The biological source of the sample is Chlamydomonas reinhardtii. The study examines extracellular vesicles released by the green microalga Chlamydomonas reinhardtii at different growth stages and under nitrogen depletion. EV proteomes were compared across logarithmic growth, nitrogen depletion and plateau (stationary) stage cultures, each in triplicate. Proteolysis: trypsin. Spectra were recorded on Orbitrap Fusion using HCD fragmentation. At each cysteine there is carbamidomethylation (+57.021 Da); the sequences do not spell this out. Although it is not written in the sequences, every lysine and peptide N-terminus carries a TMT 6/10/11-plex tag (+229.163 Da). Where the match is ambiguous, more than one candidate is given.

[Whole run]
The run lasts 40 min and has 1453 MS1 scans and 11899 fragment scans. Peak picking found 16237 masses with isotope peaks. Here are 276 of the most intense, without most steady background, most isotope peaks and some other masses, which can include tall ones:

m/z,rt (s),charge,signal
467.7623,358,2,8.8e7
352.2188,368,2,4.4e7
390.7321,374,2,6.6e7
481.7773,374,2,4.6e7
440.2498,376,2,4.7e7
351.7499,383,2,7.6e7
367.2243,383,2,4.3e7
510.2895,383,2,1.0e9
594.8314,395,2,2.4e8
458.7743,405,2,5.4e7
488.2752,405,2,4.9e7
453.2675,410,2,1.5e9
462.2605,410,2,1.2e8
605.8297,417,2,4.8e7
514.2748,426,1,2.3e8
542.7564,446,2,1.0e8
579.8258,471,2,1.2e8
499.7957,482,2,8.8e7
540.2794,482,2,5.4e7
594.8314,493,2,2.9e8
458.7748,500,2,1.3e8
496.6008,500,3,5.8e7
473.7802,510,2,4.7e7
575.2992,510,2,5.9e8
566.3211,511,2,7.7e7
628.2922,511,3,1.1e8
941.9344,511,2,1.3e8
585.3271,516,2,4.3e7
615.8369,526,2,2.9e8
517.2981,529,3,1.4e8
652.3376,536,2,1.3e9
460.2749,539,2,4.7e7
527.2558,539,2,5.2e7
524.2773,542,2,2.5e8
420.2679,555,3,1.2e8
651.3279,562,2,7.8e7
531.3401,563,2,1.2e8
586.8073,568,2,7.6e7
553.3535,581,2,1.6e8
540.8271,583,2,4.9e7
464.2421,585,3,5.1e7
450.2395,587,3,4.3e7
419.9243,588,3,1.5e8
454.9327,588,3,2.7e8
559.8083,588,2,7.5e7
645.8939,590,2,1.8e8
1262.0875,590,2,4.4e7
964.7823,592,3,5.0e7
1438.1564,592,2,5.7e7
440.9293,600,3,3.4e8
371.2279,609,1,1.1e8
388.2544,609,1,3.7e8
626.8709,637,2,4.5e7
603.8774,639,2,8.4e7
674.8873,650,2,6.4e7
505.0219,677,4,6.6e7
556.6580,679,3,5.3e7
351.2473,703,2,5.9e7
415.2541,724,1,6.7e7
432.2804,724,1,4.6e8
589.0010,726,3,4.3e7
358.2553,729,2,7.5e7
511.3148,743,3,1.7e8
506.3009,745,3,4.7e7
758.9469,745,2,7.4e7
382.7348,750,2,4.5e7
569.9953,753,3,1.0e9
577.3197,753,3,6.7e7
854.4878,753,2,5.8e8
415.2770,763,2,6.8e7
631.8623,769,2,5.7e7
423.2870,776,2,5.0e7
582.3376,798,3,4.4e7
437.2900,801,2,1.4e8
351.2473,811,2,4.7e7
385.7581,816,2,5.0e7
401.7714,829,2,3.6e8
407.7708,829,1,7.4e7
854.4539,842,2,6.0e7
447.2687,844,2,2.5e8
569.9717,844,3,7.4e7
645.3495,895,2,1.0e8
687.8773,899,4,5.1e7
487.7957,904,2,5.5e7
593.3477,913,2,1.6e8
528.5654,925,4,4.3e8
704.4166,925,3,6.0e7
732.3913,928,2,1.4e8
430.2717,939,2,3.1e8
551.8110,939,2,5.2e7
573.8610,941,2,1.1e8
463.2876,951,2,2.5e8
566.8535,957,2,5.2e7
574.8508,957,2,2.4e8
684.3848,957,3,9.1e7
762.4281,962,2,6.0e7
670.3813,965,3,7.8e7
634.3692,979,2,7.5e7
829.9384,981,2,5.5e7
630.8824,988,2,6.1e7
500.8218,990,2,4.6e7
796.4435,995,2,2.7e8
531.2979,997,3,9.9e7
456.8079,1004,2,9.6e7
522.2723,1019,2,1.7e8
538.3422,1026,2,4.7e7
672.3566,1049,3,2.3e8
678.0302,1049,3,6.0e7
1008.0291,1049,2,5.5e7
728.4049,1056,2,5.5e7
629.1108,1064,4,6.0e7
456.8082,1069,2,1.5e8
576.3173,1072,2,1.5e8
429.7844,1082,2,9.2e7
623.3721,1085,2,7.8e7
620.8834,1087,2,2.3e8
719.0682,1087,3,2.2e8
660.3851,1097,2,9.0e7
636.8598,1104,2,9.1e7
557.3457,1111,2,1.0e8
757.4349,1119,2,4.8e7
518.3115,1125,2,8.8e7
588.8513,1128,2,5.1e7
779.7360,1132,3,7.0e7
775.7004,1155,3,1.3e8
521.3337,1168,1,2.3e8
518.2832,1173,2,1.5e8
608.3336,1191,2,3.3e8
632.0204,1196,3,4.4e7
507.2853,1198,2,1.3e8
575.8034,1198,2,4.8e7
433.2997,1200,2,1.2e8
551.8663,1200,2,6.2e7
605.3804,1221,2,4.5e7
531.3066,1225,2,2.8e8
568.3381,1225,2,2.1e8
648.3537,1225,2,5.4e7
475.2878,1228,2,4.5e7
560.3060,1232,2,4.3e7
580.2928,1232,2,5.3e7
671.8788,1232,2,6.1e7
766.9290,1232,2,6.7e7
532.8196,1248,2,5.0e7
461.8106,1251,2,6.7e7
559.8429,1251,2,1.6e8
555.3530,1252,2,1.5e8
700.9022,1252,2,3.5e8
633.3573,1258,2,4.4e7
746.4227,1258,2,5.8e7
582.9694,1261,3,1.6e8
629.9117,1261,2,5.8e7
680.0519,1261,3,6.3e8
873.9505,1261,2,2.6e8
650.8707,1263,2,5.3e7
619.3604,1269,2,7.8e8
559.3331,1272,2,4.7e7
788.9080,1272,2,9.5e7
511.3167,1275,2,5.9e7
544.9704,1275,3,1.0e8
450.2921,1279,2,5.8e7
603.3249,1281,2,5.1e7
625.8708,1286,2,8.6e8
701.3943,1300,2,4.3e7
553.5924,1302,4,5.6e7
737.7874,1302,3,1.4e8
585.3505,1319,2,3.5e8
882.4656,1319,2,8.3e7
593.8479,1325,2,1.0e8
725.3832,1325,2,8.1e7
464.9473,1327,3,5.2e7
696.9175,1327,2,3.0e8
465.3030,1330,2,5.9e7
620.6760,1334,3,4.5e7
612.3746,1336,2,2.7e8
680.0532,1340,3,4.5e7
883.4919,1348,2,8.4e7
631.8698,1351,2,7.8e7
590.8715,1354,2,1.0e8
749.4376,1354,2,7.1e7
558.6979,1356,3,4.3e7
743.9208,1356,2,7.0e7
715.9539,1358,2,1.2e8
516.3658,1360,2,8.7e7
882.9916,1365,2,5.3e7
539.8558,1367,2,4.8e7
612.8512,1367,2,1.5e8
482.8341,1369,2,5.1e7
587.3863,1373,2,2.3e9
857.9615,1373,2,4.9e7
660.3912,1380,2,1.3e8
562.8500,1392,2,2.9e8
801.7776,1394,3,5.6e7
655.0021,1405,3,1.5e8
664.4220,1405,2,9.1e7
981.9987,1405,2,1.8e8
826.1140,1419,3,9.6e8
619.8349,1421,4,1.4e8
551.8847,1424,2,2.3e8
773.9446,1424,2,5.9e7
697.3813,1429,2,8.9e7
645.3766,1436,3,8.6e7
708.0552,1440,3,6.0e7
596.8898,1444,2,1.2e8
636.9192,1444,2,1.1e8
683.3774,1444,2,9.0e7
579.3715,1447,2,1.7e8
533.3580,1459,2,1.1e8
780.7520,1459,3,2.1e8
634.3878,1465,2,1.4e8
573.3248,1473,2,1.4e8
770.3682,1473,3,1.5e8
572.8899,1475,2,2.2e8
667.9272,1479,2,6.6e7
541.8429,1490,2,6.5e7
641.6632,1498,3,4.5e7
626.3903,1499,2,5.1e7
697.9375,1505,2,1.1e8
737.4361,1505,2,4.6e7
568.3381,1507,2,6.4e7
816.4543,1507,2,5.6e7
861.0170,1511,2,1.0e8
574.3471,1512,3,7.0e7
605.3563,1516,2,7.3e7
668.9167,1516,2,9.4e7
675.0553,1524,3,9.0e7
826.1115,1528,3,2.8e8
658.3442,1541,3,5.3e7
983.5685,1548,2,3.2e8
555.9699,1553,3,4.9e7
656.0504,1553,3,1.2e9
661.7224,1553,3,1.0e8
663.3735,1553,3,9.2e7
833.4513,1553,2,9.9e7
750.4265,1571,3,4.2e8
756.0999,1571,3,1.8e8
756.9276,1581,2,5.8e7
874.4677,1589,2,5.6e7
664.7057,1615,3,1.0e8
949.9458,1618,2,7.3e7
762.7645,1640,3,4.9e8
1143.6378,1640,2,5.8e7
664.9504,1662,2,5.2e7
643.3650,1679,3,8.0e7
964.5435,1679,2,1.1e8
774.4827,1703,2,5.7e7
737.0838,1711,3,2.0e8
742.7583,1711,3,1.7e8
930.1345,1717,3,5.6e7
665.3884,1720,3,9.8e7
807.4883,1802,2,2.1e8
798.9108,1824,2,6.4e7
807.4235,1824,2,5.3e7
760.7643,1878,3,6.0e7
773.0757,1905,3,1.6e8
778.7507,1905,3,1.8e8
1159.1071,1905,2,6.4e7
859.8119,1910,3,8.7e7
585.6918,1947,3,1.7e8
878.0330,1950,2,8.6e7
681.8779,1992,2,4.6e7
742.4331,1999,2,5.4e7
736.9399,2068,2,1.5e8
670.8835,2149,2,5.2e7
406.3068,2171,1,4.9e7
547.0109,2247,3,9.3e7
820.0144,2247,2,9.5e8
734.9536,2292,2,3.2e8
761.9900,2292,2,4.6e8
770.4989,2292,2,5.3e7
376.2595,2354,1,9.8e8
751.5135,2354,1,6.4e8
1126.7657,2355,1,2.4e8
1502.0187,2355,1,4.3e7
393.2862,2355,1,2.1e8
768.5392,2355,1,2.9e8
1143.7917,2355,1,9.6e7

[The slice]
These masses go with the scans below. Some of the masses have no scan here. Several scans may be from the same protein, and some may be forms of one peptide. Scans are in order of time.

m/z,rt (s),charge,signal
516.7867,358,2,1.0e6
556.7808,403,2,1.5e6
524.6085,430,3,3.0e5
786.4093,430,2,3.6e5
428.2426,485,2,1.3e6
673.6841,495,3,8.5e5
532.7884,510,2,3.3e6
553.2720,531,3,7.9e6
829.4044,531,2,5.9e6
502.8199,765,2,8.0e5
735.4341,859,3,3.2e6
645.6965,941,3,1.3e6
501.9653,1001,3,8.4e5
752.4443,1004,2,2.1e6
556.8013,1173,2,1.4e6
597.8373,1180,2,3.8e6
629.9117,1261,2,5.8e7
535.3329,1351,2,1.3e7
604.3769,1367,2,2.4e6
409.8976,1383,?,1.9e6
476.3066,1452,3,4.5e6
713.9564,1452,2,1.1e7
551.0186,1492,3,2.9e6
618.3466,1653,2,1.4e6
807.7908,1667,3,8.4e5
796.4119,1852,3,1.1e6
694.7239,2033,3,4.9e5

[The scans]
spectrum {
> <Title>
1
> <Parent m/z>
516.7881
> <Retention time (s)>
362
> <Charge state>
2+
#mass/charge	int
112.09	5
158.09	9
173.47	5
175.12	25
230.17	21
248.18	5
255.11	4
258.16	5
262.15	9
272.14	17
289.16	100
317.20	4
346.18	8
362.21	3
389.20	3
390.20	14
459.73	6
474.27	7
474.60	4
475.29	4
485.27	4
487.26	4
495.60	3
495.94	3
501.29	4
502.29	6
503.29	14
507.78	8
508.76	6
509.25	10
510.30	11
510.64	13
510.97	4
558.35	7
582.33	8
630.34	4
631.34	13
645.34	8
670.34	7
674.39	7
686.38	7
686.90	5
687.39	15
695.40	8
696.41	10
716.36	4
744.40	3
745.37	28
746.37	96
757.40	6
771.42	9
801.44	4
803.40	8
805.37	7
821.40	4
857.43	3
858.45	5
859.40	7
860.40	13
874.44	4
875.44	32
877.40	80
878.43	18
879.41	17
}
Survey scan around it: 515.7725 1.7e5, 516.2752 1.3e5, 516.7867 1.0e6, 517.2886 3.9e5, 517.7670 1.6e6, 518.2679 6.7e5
Fragment assignments:
R-NH3 immonium 112.09
y1-NH3 158.09
y1 175.12
whole tag 230.17
y3-NH3 272.14
y3 289.16
b1 317.20
y4 346.18
p-H2O^2 507.78
b3 558.35
b4 687.39
y7 716.36
b5 744.40
b6 801.44
b7 858.45
Leading candidate: SLQEGGGR - high, 95%

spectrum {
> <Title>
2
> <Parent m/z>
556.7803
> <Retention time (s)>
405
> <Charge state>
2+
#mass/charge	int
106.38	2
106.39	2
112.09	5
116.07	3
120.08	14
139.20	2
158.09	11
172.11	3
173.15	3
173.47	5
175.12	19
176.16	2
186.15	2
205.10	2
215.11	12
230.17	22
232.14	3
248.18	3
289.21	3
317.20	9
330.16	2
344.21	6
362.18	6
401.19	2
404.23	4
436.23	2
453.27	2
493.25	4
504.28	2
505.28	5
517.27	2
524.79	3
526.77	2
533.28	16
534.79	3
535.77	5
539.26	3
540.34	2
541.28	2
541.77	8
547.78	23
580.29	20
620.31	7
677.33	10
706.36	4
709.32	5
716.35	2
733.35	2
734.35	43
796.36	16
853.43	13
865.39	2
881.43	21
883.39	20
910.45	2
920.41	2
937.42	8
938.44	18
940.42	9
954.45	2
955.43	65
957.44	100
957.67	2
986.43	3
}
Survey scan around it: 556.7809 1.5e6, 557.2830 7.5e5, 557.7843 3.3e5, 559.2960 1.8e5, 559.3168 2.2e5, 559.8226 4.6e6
Fragment assignments:
R-NH3 immonium 112.09
F immonium 120.08
y1-NH3 158.09
y1 175.12
int(GF) 205.10
y2-NH3 215.11
whole tag 230.17
y2 232.14
a1 289.21
b1 317.20
y3-NH3 362.18
b2 404.23
y4 436.23
y5 493.25
a3 505.28
b3 533.28
p-H2O^2 547.78
y6 580.29
b4 620.31
b5 677.33
a6 706.36
y7 709.32
b6-H2O 716.35
b6 734.35
y8 796.36
a7 853.43
b7 881.43
a8 910.45
b8 938.44
Leading candidate: SSESGGFGR - very high, 99%

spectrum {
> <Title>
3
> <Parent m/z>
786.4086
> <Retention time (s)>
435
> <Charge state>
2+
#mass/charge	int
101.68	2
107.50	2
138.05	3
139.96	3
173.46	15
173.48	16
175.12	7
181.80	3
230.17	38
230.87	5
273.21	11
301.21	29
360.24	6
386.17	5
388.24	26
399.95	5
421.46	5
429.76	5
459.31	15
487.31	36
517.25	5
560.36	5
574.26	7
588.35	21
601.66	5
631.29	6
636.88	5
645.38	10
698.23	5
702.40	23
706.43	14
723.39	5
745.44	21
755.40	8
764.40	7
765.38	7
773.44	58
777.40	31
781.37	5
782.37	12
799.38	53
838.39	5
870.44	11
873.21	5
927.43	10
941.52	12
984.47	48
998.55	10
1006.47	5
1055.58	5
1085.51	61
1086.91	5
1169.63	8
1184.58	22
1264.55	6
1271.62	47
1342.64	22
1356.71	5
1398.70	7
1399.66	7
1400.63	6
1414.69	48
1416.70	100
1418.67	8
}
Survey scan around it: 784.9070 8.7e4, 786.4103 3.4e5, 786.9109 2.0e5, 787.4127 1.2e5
Fragment assignments:
y1 175.12
whole tag 230.17
a1 273.21
b1 301.21
a2 360.24
y5-NH3 386.17
b2 388.24
a3 459.31
b3 487.31
y7 517.25
a4 560.36
y8 574.26
b4 588.35
y9 631.29
b5 645.38
b6 702.40
a7 745.44
b7 773.44
p-H2O^2 777.40
y11-NH3 782.37
y11 799.38
y13 927.43
b9 941.52
y14 984.47
b10 998.55
b11 1055.58
y15 1085.51
b13 1169.63
y16 1184.58
y17 1271.62
Leading candidate: ASVTGGAPAGGGGGGGGR - very high, 99%

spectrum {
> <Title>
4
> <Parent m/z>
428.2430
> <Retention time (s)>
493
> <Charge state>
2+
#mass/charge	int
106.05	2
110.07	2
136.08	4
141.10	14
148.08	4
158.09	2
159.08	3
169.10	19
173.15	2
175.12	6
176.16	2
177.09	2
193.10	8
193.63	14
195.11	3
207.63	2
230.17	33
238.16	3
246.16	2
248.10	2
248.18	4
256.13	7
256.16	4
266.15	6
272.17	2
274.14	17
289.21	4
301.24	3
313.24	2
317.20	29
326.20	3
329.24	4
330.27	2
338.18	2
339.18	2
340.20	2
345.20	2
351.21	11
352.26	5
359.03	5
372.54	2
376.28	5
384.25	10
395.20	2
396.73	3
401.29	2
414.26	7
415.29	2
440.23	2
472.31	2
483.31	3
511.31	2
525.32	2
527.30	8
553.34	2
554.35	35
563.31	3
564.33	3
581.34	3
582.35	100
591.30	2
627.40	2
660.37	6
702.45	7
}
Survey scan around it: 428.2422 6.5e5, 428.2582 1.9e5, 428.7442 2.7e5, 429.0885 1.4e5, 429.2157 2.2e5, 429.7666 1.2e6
Fragment assignments:
y1 106.05
y2-H2O 159.08
y2 177.09
whole tag 230.17
y3-H2O 256.13
int(PPA) 266.15
y3 274.14
a1 289.21
b1 317.20
b2 414.26
a3 483.31
b3 511.31
a4 554.35
b4-H2O 564.33
b4 582.35
Leading candidate: SPPAPAS - high, 85%

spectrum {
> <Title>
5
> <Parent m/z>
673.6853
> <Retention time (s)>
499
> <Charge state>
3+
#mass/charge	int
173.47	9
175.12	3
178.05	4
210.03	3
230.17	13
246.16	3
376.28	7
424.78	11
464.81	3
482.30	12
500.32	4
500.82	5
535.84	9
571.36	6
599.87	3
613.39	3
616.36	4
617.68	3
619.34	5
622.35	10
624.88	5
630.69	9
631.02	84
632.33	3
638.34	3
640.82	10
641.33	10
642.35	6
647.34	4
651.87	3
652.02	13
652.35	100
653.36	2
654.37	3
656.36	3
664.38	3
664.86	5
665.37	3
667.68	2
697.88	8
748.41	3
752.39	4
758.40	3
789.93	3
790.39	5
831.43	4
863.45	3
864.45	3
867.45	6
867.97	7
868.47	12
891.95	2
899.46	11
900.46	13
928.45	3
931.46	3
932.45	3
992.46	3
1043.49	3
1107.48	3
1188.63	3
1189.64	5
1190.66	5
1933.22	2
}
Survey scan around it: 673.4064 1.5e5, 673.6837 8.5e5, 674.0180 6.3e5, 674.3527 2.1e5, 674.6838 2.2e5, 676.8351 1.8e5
Fragment assignments:
whole tag 230.17
y2^2 246.16
y1 376.28
y3^2 424.78
y4^2 482.30
p-CH4SO^3 652.35
y8^2 654.37
p-H2O^3 667.68
y9^2 697.88
y10^2 748.41
b8-CH4SO 992.46
b9-CH4SO 1107.48
Leading candidate: M(ox)M(ox)TSGATDDKDK - high, 90%

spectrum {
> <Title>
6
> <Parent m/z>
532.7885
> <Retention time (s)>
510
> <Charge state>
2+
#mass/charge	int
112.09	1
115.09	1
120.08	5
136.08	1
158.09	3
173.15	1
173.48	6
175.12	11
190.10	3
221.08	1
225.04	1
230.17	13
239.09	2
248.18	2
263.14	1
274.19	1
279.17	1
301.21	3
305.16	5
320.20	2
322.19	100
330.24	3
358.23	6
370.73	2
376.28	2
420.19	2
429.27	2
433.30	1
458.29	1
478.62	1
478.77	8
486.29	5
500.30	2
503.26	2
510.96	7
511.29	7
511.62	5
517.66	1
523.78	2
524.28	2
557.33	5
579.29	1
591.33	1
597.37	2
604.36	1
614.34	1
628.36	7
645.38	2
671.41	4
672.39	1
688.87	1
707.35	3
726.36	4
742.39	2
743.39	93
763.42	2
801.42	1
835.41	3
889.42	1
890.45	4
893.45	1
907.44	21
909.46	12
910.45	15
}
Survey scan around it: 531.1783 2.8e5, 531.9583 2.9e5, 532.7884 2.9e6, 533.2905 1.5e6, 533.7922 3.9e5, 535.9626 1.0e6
Fragment assignments:
R-NH3 immonium 112.09
F immonium 120.08
y1-NH3 158.09
y1 175.12
whole tag 230.17
y2-NH3 305.16
y2 322.19
a1 330.24
b1 358.23
y3-NH3 420.19
a2 458.29
b2 486.29
p-H2O^2 523.78
p-NH3^2 524.28
b3 557.33
y5 579.29
b4 628.36
y6 707.35
b5-NH3 726.36
b5 743.39
b6 890.45
Leading candidate: QQAADFR - very high, 98%

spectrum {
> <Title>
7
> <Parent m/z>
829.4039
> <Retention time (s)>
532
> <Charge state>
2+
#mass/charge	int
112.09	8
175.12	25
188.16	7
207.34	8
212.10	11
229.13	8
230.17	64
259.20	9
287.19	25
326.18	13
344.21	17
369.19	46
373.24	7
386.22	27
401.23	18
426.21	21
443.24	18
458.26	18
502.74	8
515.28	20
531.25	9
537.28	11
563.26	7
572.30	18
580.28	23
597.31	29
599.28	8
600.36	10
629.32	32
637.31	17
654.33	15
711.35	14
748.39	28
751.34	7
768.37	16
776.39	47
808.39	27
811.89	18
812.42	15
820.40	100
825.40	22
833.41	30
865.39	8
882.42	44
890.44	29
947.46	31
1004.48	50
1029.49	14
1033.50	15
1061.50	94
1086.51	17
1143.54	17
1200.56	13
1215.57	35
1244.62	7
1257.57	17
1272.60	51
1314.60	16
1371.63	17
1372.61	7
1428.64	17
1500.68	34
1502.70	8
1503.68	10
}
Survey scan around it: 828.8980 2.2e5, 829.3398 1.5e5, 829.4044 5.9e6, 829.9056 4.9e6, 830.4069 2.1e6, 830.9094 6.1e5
Fragment assignments:
R-NH3 immonium 112.09
y1 175.12
int(GGP) 212.10
whole tag 230.17
a1 259.20
b1 287.19
b2 344.21
y4-NH3 369.19
a3 373.24
y4 386.22
b3 401.23
y5-NH3 426.21
y5 443.24
b4 458.26
b5 515.28
b6 572.30
y7-NH3 580.28
y7 597.31
b7 629.32
y8-NH3 637.31
y8 654.33
y9 711.35
a8 748.39
y10-NH3 751.34
y10 768.37
b8 776.39
p-H2O^2 820.40
y11 825.40
b9 833.41
y12-NH3 865.39
y12 882.42
b10 890.44
b11 947.46
b12 1004.48
y13 1029.49
a13 1033.50
b13 1061.50
y14 1086.51
y15 1143.54
y16 1200.56
b15 1215.57
y17 1257.57
b16 1272.60
y18 1314.60
y19 1371.63
Leading candidate: GGGGGGGFGGGGGPGGPGGR - very high, 99%

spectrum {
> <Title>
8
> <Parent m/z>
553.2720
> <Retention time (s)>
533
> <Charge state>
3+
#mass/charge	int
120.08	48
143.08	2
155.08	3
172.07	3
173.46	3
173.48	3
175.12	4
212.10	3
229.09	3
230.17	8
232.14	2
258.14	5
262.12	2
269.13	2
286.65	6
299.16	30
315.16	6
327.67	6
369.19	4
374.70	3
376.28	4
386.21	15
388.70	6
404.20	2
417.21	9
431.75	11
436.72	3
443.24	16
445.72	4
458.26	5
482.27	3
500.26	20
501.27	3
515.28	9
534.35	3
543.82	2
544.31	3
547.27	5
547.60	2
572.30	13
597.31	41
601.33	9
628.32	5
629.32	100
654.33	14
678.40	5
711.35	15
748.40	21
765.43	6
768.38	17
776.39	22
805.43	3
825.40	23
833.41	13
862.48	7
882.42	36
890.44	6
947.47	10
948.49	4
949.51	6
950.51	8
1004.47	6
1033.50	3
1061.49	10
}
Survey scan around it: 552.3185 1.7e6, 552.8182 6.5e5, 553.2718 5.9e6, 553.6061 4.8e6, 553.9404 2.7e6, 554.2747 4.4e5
Same neutral mass as scan 7, in a different charge state and at about the same time. Recurring here: that scan's y4, y5, y7, y8, y9, y10, y11 and y12.
Fragment assignments:
F immonium 120.08
int(GP) 155.08
int(GGG) 172.07
y1 175.12
int(GGP) 212.10
int(GGGG) 229.09
whole tag 230.17
y2 232.14
int(GGF) 262.12
int(GGGP) 269.13
y7^2 299.16
y8^2 327.67
y4-NH3 369.19
y4 386.21
y5 443.24
b4 458.26
y6 500.26
b5 515.28
a6 544.31
p-H2O^3 547.27
p-NH3^3 547.60
b6 572.30
y7 597.31
a7 601.33
b7 629.32
y8 654.33
y9 711.35
a8 748.40
y10 768.38
b8 776.39
y11 825.40
b9 833.41
y12 882.42
b10 890.44
b12 1004.47
a13 1033.50
b13 1061.49
Leading candidate: GGGGGGGFGGGGGPGGPGGR - very high, 99%

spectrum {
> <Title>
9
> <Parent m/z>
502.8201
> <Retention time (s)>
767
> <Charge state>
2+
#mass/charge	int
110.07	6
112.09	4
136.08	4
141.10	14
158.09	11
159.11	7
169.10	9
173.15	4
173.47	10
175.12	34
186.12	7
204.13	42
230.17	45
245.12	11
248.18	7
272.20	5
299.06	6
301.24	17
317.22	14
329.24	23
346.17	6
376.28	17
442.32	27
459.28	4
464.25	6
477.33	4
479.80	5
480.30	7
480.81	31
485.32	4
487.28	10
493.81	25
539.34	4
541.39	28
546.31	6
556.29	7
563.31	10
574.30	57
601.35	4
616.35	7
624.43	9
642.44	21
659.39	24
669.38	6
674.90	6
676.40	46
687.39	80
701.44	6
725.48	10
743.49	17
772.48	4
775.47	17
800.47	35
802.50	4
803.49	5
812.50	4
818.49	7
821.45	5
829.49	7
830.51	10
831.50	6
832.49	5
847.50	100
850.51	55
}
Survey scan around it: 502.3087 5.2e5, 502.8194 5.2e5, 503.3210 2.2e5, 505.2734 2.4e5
Fragment assignments:
R-NH3 immonium 112.09
y1-NH3 158.09
y1 175.12
whole tag 230.17
y2-NH3 245.12
a1 301.24
b1 329.24
y3-NH3 346.17
b2 442.32
y4 464.25
p-H2O^2 493.81
b3 541.39
y5 563.31
b4-H2O 624.43
b4 642.44
y6 676.40
b5-H2O 725.48
b5 743.49
b6 830.51
Leading candidate: VLVTTSR - very high, 99%

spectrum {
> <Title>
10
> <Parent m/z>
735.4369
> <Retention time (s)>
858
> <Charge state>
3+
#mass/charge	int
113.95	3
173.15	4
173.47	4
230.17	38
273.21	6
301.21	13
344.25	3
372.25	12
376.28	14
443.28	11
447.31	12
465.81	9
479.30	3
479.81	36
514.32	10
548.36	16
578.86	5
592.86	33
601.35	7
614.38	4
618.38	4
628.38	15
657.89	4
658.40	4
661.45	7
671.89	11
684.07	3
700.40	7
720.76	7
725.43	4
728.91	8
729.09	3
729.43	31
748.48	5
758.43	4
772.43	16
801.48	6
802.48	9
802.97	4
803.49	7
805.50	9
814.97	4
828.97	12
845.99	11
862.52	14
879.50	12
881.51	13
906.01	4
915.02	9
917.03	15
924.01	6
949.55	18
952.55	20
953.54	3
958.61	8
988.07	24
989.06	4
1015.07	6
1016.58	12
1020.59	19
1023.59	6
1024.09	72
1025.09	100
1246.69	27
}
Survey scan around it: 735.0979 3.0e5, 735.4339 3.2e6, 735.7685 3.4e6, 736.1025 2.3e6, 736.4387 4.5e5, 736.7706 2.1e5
Fragment assignments:
whole tag 230.17
a1 273.21
b1 301.21
a2 344.25
b2 372.25
y1 376.28
b3 443.28
y2 447.31
b6^2 479.81
b4 514.32
y3 548.36
b8^2 592.86
b5 601.35
b9^2 628.38
y4 661.45
b10^2 671.89
b11^2 700.40
b12^2 728.91
p-H2O^3 729.43
y5 748.48
b13^2 772.43
y12^2 802.48
y6 805.50
b14^2 828.97
y13^2 845.99
y7 862.52
b15^2 879.50
y14^2 881.51
b16-H2O^2 906.01
b16^2 915.02
y15^2 917.03
y8 949.55
y16^2 952.55
b6 958.61
y9 1020.59
y11 1246.69
Leading candidate: AAAASKPEASGGSLTAK - very high, 99%

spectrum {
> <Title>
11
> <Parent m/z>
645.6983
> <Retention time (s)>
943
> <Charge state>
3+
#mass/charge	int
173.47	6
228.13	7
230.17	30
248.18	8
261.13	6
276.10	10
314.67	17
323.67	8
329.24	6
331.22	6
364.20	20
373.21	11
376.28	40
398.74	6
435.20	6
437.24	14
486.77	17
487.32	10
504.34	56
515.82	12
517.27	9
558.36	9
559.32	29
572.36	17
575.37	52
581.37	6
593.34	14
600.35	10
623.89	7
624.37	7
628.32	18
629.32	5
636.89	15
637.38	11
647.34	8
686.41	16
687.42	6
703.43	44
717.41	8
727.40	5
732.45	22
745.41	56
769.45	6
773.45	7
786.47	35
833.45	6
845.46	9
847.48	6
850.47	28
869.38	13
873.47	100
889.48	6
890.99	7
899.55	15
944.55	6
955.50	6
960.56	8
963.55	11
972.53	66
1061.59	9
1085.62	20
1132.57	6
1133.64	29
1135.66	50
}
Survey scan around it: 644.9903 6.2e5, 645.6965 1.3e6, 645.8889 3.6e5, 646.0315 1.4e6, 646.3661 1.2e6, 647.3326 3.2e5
Fragment assignments:
int(VQ) 228.13
whole tag 230.17
int(IM(ox)) 261.13
int(M(ox)Q) 276.10
y1 376.28
y2 504.34
y3 575.37
b4-H2O 628.32
y4-NH3 686.41
y4 703.43
a5 717.41
b5-H2O 727.40
b5 745.41
y5-CH4SO 786.47
y5-NH3 833.45
y5 850.47
b6 873.47
y6-CH4SO 899.55
b7-NH3 955.50
y6 963.55
b7 972.53
b8 1085.62
Leading candidate: SNQSVQVIM(ox)QAQK - very high, 99%

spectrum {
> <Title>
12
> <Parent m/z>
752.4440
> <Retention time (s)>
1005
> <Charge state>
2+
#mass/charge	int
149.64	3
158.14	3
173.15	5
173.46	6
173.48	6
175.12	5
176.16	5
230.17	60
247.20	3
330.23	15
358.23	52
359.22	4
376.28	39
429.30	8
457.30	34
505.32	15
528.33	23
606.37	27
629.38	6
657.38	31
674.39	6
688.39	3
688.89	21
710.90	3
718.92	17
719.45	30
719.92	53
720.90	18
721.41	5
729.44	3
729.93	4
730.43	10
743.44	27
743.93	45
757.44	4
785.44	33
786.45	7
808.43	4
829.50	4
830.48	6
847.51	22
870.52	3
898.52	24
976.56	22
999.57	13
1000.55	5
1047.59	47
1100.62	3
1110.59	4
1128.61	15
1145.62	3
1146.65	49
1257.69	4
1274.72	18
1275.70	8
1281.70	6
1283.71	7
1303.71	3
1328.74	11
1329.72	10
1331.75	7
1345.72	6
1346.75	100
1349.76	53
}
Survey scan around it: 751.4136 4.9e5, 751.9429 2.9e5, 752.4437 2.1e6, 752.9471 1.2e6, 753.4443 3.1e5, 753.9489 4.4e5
Fragment assignments:
whole tag 230.17
a1 330.23
b1 358.23
y1 376.28
a2 429.30
b2 457.30
y2 505.32
b3 528.33
y3 606.37
a4 629.38
b4 657.38
y4 719.45
p-H2O^2 743.44
p-NH3^2 743.93
a5 757.44
b5 785.44
y5-H2O 829.50
y5-NH3 830.48
y5 847.51
a6 870.52
b6 898.52
y6 976.56
b7 999.57
y7 1047.59
a8 1100.62
b8 1128.61
y8 1146.65
Leading candidate: QVAEQLTEK - very high, 99%

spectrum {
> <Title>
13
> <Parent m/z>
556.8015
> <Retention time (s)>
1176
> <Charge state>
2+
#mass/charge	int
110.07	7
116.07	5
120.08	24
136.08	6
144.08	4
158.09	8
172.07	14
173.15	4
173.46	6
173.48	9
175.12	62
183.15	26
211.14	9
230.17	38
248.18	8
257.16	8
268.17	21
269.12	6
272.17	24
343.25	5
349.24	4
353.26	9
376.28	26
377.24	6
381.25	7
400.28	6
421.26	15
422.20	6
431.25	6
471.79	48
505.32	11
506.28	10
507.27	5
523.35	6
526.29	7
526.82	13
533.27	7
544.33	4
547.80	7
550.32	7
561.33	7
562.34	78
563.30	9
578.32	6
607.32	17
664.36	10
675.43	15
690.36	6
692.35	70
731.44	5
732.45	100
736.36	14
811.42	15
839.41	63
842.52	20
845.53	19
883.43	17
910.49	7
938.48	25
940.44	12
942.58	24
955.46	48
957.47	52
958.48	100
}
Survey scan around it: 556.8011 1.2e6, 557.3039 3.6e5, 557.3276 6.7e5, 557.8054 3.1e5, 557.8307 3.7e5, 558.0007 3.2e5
Fragment assignments:
F immonium 120.08
y1-NH3 158.09
y1 175.12
whole tag 230.17
y2-NH3 257.16
a1 349.24
b1 377.24
y3 421.26
b2 506.28
y4-NH3 533.27
p-H2O^2 547.80
b3 563.30
y5 607.32
a4 664.36
b4 692.35
y6 736.36
a5 811.42
b5 839.41
a6 910.49
b6 938.48
Leading candidate: FEGEFVR - very high, 98%

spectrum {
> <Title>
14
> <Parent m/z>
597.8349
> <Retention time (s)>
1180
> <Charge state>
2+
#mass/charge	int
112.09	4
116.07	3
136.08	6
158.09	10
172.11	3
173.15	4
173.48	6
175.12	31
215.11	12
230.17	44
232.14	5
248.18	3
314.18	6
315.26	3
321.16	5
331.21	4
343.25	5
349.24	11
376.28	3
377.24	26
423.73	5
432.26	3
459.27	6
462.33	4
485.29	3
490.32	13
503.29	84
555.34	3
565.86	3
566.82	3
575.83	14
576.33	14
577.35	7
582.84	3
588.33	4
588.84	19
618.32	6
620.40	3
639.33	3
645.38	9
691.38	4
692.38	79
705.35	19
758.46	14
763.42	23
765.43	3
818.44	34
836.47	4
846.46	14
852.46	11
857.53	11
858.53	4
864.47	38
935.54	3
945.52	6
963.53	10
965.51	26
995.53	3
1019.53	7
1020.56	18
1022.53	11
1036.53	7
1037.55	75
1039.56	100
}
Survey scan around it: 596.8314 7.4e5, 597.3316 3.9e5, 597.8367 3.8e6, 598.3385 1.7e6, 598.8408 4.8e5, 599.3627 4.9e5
Fragment assignments:
R-NH3 immonium 112.09
y1-NH3 158.09
y1 175.12
y2-NH3 215.11
whole tag 230.17
y2 232.14
y3-NH3 314.18
y3 331.21
a1 349.24
b1 377.24
y4 432.26
a2 462.33
y5-H2O 485.29
b2 490.32
y5 503.29
b3 577.35
p-H2O^2 588.84
y6 618.32
b4 692.38
y7 705.35
b5 763.42
y8 818.44
a6 836.47
b6-H2O 846.46
b6 864.47
a7 935.54
b7-H2O 945.52
b7 963.53
b8 1020.56
Leading candidate: FLSDATVGR - high, 90%

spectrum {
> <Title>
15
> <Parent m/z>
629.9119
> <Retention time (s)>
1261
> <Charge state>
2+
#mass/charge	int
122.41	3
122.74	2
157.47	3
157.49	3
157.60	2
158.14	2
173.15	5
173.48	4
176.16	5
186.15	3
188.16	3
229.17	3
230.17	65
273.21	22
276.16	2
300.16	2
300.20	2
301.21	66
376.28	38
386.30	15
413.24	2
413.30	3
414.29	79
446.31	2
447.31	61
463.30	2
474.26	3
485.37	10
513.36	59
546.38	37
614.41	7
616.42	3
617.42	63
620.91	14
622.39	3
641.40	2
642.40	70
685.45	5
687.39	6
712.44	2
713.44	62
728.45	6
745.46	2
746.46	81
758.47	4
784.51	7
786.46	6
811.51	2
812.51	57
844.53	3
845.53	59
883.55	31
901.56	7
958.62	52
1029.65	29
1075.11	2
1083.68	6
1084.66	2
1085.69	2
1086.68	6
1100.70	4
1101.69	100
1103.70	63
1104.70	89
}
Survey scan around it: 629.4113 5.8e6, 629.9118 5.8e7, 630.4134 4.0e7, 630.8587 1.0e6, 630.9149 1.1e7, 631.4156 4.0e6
Fragment assignments:
whole tag 230.17
a1 273.21
int(VEA) 300.16
b1 301.21
y1 376.28
a2 386.30
int(LVEA) 413.24
b2 414.29
y2 447.31
a3 485.37
b3 513.36
y3 546.38
a4 614.41
y4 617.42
p-H2O^2 620.91
b4 642.40
a5 685.45
b5 713.44
y5-H2O 728.45
y5 746.46
a6 784.51
b6 812.51
y6 845.53
b7 883.55
y7 958.62
Leading candidate: ALVEAVAK - very high, 99%

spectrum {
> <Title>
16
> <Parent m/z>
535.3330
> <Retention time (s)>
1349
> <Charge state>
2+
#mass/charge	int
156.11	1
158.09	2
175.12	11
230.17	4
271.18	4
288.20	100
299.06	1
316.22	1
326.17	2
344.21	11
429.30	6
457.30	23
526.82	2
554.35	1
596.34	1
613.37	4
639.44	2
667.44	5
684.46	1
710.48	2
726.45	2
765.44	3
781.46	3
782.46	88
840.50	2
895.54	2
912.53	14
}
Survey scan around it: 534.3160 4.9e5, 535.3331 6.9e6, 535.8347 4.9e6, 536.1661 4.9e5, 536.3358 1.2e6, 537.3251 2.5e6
Fragment assignments:
y1-NH3 158.09
y1 175.12
whole tag 230.17
y2-NH3 271.18
y2 288.20
a1 316.22
int(PLD) 326.17
b1 344.21
a2 429.30
b2 457.30
p-NH3^2 526.82
b3 554.35
y5-NH3 596.34
y5 613.37
a4 639.44
b4 667.44
y6 726.45
b5-NH3 765.44
b5 782.46
b6 895.54
Leading candidate: NLPLDIR - very high, 99%

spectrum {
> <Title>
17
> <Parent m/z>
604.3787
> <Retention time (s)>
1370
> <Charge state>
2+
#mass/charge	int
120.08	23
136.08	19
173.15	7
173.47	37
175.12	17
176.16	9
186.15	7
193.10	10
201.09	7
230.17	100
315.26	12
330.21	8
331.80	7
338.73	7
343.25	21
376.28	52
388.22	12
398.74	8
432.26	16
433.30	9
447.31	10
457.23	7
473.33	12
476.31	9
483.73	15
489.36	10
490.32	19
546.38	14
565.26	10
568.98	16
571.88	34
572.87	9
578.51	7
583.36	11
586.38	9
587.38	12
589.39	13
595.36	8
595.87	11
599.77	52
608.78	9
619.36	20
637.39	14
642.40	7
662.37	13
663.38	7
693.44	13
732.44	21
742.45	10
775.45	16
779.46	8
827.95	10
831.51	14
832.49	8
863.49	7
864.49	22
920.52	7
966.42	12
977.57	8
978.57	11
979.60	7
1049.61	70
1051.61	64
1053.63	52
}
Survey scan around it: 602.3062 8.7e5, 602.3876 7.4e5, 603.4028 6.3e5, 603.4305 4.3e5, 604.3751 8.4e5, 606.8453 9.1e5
Fragment assignments:
F immonium 120.08
whole tag 230.17
y1 376.28
y2 433.30
b2 476.31
b3 589.39
y4 619.36
y5 732.44
b5 775.45
y6 831.51
Leading candidate: FVLGEGK - high, 95%

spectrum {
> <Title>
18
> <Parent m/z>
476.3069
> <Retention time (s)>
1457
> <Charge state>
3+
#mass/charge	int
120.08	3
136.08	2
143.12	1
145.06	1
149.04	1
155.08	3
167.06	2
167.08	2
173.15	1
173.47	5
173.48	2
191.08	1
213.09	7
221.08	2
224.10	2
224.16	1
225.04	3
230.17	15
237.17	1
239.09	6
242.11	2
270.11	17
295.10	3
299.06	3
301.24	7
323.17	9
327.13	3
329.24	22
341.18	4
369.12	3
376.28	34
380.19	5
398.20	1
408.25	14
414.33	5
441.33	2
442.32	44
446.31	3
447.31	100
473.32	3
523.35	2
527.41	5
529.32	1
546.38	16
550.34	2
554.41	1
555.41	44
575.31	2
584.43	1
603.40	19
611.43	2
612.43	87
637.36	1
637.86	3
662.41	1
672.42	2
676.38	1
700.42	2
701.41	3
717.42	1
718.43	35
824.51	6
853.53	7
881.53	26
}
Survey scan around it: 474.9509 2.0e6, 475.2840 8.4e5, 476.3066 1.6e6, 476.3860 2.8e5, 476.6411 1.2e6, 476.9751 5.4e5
Fragment assignments:
int(GP) 155.08
int(PN(deam)) 213.09
y2^2 224.16
whole tag 230.17
int(GPN(deam)) 270.11
a1 301.24
int(GPN(deam)G) 327.13
b1 329.24
y1 376.28
y6^2 408.25
a2 414.33
b2 442.32
y2 447.31
a3 527.41
y3 546.38
b3 555.41
a4 584.43
y4 603.40
b4 612.43
y5-NH3 701.41
y5 718.43
b6 824.51
a7 853.53
b7 881.53
Leading candidate: VLLGPN(deam)GVAK - very high, 98%

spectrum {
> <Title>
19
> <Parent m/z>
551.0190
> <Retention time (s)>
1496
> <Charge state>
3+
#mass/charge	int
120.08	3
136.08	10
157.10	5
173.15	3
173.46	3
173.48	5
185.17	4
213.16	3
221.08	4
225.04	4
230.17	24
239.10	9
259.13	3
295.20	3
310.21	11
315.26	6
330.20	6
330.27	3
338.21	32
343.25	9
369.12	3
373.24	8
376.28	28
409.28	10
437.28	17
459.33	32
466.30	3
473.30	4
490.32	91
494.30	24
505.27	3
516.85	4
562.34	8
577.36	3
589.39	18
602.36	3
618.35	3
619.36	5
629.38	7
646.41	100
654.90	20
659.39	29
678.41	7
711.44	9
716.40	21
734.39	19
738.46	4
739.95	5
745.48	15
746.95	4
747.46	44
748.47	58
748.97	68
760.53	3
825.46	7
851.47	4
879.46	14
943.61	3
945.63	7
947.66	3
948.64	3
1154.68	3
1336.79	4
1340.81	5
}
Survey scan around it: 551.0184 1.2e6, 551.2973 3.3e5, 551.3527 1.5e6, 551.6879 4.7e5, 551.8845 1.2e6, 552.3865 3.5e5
Fragment assignments:
F immonium 120.08
whole tag 230.17
a1 315.26
b1 343.25
y1 376.28
y4^2 459.33
b2 490.32
y5^2 516.85
b3 619.36
b7-H2O^2 629.38
y7^2 654.90
b4 734.39
Leading candidate: IFEDAIKK - very high, 98%
Probably co-isolated: IMGANYIPGEK/3 at m/z 550.98, with y3 562.34, b4 602.36, y4 659.39, b5 716.40, b6 879.46

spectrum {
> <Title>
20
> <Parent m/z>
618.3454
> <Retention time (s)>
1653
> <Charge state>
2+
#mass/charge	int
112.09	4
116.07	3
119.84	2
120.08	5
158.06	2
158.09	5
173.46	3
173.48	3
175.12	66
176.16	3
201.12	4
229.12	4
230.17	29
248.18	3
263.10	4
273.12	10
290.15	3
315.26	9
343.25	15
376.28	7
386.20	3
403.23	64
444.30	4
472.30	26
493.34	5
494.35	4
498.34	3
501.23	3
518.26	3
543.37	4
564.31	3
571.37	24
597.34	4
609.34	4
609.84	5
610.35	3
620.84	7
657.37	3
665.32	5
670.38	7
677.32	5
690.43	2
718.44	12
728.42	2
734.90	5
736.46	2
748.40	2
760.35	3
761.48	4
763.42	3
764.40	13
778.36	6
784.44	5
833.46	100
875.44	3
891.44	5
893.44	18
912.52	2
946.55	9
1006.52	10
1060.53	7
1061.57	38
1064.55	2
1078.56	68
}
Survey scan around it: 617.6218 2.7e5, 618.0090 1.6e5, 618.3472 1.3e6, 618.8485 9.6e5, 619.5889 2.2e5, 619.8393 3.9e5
Fragment assignments:
R-NH3 immonium 112.09
F immonium 120.08
y1-NH3 158.09
y1 175.12
int(EV-CO) 201.12
int(EV) 229.12
whole tag 230.17
int(FD) 263.10
y2-NH3 273.12
y2 290.15
a1 315.26
b1 343.25
y3-NH3 386.20
y3 403.23
a2 444.30
b2 472.30
y4-NH3 501.23
y4 518.26
a3 543.37
b3 571.37
p-H2O^2 609.34
p-NH3^2 609.84
y5 665.32
b4 718.44
y6 764.40
b5 833.46
y7-H2O 875.44
y7 893.44
b6 946.55
b7 1061.57
Leading candidate: LEVFDIDR - very high, 99%

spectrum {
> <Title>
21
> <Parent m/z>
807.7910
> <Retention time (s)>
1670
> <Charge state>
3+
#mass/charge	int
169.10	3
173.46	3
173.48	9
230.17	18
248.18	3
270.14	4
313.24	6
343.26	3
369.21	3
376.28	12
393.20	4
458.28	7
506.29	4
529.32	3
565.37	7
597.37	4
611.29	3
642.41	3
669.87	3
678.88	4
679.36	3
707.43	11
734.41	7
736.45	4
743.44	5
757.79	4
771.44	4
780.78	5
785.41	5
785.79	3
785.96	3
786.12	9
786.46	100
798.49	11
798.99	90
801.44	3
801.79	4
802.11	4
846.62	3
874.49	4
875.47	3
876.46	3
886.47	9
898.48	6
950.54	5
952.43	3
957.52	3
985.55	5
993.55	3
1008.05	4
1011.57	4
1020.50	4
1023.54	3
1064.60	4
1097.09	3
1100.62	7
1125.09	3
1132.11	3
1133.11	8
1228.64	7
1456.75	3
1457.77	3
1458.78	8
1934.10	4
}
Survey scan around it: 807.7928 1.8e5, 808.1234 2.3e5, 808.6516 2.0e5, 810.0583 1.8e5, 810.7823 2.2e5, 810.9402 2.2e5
Fragment assignments:
whole tag 230.17
b1 343.26
y1 376.28
b2 458.28
b3 529.32
y6-CH4SO^2 565.37
y6^2 597.37
b4 642.41
b5 771.44
p-CH4SO^3 786.46
p-H2O^3 801.79
p-NH3^3 802.11
y3 846.62
b6 886.47
b7 985.55
b14^2 1023.54
b9 1228.64
Leading candidate: LDALEDVQDM(ox)EALKK - high, 90%

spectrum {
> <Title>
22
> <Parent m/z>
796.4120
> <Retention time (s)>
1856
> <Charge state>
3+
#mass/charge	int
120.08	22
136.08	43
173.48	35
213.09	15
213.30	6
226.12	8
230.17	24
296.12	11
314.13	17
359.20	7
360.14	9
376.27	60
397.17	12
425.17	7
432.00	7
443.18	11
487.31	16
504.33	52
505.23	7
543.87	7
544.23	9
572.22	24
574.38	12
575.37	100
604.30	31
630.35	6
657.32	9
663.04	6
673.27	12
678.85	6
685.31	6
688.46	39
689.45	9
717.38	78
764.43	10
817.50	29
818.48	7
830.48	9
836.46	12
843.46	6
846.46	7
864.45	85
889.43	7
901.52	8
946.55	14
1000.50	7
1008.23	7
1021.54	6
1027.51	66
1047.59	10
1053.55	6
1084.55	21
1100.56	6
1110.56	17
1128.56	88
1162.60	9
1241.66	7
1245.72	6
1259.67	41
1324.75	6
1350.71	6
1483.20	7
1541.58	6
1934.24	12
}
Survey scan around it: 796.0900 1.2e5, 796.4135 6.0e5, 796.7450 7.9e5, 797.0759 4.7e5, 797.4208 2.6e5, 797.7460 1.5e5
Fragment assignments:
F immonium 120.08
Y immonium 136.08
int(PD) 213.09
whole tag 230.17
int(TPD-H2O) 296.12
int(TPD) 314.13
int(TEE) 360.14
y1 376.27
int(PDTE) 443.18
y2-NH3 487.31
y2 504.33
b2 505.23
int(PDTEE) 572.22
y3 575.37
b3 604.30
int(PDTEEL) 685.31
y4 688.46
b4 717.38
y5 817.50
b5 864.45
y6 946.55
b6 1027.51
y7 1047.59
a7 1100.56
b7 1128.56
y9-H2O 1241.66
y9 1259.67
Leading candidate: DCVLFYTPDTEELAQK - very high, 99%

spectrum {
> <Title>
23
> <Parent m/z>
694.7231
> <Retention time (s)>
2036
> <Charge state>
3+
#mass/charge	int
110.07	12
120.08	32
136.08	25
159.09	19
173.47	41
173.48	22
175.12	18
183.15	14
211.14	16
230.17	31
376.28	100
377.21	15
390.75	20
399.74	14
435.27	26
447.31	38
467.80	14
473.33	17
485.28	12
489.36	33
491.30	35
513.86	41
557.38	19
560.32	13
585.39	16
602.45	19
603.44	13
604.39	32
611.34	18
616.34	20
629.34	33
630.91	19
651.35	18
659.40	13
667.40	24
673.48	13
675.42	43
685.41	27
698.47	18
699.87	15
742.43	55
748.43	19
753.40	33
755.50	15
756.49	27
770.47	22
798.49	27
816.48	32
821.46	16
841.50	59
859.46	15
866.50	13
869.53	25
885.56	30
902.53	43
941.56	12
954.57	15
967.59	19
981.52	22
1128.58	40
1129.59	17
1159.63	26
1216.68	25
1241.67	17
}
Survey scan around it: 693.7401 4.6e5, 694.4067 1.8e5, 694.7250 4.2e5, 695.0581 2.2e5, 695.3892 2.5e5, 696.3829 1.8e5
Fragment assignments:
H immonium 110.07
F immonium 120.08
y1 175.12
whole tag 230.17
y6^2 377.21
int(IHAL) 435.27
b5-H2O 611.34
y5 616.34
b5 629.34
b6 742.43
y6 753.40
y14^2 821.46
b7 841.50
y7 866.50
b8 954.57
y8 981.52
y9 1128.58
b10 1216.68
y10 1241.67
Leading candidate: GGPTSLVIFDIHALQER - very high, 99%

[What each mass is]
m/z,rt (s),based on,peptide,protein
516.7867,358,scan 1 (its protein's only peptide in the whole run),SLQEGGGR,Uncharacterized protein (A0A2K3DPJ6) (rests on one peptide)
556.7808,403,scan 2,SSESGGFGR,Uncharacterized protein (A0A2K3E0P6)
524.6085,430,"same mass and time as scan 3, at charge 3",ASVTGGAPAGGGGGGGGR,Uncharacterized protein (A0A2K3E0P6)
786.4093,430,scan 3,ASVTGGAPAGGGGGGGGR,Uncharacterized protein (A0A2K3E0P6)
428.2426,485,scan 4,SPPAPAS,MDH2
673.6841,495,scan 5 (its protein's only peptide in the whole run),M(ox)M(ox)TSGATDDKDK,Calmodulin (P04352) (rests on one peptide)
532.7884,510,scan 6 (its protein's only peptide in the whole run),QQAADFR,Proteasome subunit alpha type (A8IRE2) (rests on one peptide)
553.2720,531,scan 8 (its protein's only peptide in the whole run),GGGGGGGFGGGGGPGGPGGR,Uncharacterized protein (A8J4I2) (rests on one peptide)
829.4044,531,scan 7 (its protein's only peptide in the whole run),GGGGGGGFGGGGGPGGPGGR,Uncharacterized protein (A8J4I2) (rests on one peptide)
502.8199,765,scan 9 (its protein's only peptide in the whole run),VLVTTSR,Brix domain-containing protein (A0A2K3DBD9) (rests on one peptide)
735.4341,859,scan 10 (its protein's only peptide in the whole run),AAAASKPEASGGSLTAK,Cilia- and flagella-associated protein 36 (A0A2K3DD80) (rests on one peptide)
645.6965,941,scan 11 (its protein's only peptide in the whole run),SNQSVQVIM(ox)QAQK,Uncharacterized protein (A8IWT7) (rests on one peptide)
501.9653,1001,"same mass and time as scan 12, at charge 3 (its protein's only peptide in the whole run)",QVAEQLTEK,Uncharacterized protein (A0A2K3E278) (rests on one peptide)
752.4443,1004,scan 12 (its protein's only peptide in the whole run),QVAEQLTEK,Uncharacterized protein (A0A2K3E278) (rests on one peptide)
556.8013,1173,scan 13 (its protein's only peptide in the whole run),FEGEFVR,RSP1 (rests on one peptide)
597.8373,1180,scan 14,FLSDATVGR,Uncharacterized protein (A0A2K3E0P6)
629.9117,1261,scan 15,ALVEAVAK,MDH2
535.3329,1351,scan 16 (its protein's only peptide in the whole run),NLPLDIR,Uncharacterized protein (A8HUN2) (rests on one peptide)
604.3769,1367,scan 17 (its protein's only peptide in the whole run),FVLGEGK,peptidylprolyl isomerase (A0A2K3D521) (rests on one peptide)
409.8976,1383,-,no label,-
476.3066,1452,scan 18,VLLGPN(deam)GVAK,MDH2
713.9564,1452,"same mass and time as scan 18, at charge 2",VLLGPN(deam)GVAK,MDH2
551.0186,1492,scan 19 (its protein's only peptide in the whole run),IFEDAIKK,glutathione transferase (A0A2K3CRU8) (rests on one peptide)
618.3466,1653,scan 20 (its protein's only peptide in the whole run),LEVFDIDR,SMP-LTD domain-containing protein (A0A2K3E7M4) (rests on one peptide)
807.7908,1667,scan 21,LDALEDVQDM(ox)EALKK,Uncharacterized protein (A0A2K3E0P6)
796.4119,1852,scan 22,DCVLFYTPDTEELAQK,ribose-phosphate diphosphokinase (A0A2K3DD97)
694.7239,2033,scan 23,GGPTSLVIFDIHALQER,ribose-phosphate diphosphokinase (A0A2K3DD97)

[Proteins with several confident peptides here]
- Scans 2, 3, 14 and 21: 4 peptides of Uncharacterized protein (CHLRE_02g084150v5, A0A2K3E0P6). These scans cover residues 800-808, 1758-1775, 2423-2431 and 2754-2768 of its 3306 residues.
- Scans 4, 15 and 18: 3 peptides of malate dehydrogenase (MDH2, P93106). These scans cover residues 135-142, 305-314 and 349-355 of its 355 residues.
- Scans 22 and 23: 2 peptides of ribose-phosphate diphosphokinase (CHLRE_09g394550v5, A0A2K3DD97). These scans cover residues 34-49 and 157-173 of its 348 residues.